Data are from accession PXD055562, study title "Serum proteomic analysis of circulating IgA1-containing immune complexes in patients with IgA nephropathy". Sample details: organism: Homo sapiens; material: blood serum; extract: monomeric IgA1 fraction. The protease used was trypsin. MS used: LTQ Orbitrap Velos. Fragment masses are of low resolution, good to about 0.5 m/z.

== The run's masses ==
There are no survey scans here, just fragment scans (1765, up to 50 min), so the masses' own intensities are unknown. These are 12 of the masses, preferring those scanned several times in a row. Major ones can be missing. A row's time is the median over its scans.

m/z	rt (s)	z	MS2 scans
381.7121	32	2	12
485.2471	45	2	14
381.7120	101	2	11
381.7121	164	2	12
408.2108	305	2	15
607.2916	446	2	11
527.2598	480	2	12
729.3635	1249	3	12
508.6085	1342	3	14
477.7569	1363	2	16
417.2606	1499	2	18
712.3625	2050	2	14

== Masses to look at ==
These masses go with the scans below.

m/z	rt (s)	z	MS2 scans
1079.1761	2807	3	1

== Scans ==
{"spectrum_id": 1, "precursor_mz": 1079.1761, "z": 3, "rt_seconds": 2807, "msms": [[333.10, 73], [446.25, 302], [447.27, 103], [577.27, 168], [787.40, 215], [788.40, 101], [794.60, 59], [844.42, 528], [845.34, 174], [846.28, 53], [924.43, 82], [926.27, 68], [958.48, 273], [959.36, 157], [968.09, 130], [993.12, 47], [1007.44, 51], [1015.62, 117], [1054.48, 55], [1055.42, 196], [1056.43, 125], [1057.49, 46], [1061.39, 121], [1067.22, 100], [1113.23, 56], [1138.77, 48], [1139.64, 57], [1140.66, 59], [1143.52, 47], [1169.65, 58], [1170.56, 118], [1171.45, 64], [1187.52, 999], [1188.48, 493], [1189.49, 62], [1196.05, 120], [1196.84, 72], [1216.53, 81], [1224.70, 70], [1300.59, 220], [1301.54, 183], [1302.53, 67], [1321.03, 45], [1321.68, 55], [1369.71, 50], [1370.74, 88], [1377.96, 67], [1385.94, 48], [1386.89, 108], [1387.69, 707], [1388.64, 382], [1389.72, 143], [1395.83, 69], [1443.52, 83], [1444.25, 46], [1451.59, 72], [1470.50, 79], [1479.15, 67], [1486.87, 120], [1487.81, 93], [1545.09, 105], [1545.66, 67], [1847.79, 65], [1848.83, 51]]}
Interpreted peaks: {"924.43": "y7", "1387.69": "b14", "1479.15": "y27-H2O^2+", "1143.52": "b11-NH3", "1369.71": "b14-H2O", "1370.74": "b14-NH3", "1388.64": "b14 13C"}
Top candidate: MESQLSASKPTGGLPETAREQLDTHM(ox)ELY
Confidence in the match: very low
Other candidates: MESQLSASKPTGGLPETAREQLDTH(ox)MELY (very low)

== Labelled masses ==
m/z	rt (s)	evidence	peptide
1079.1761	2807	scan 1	MESQLSASKPTGGLPETAREQLDTHM(ox)ELY (only a guess)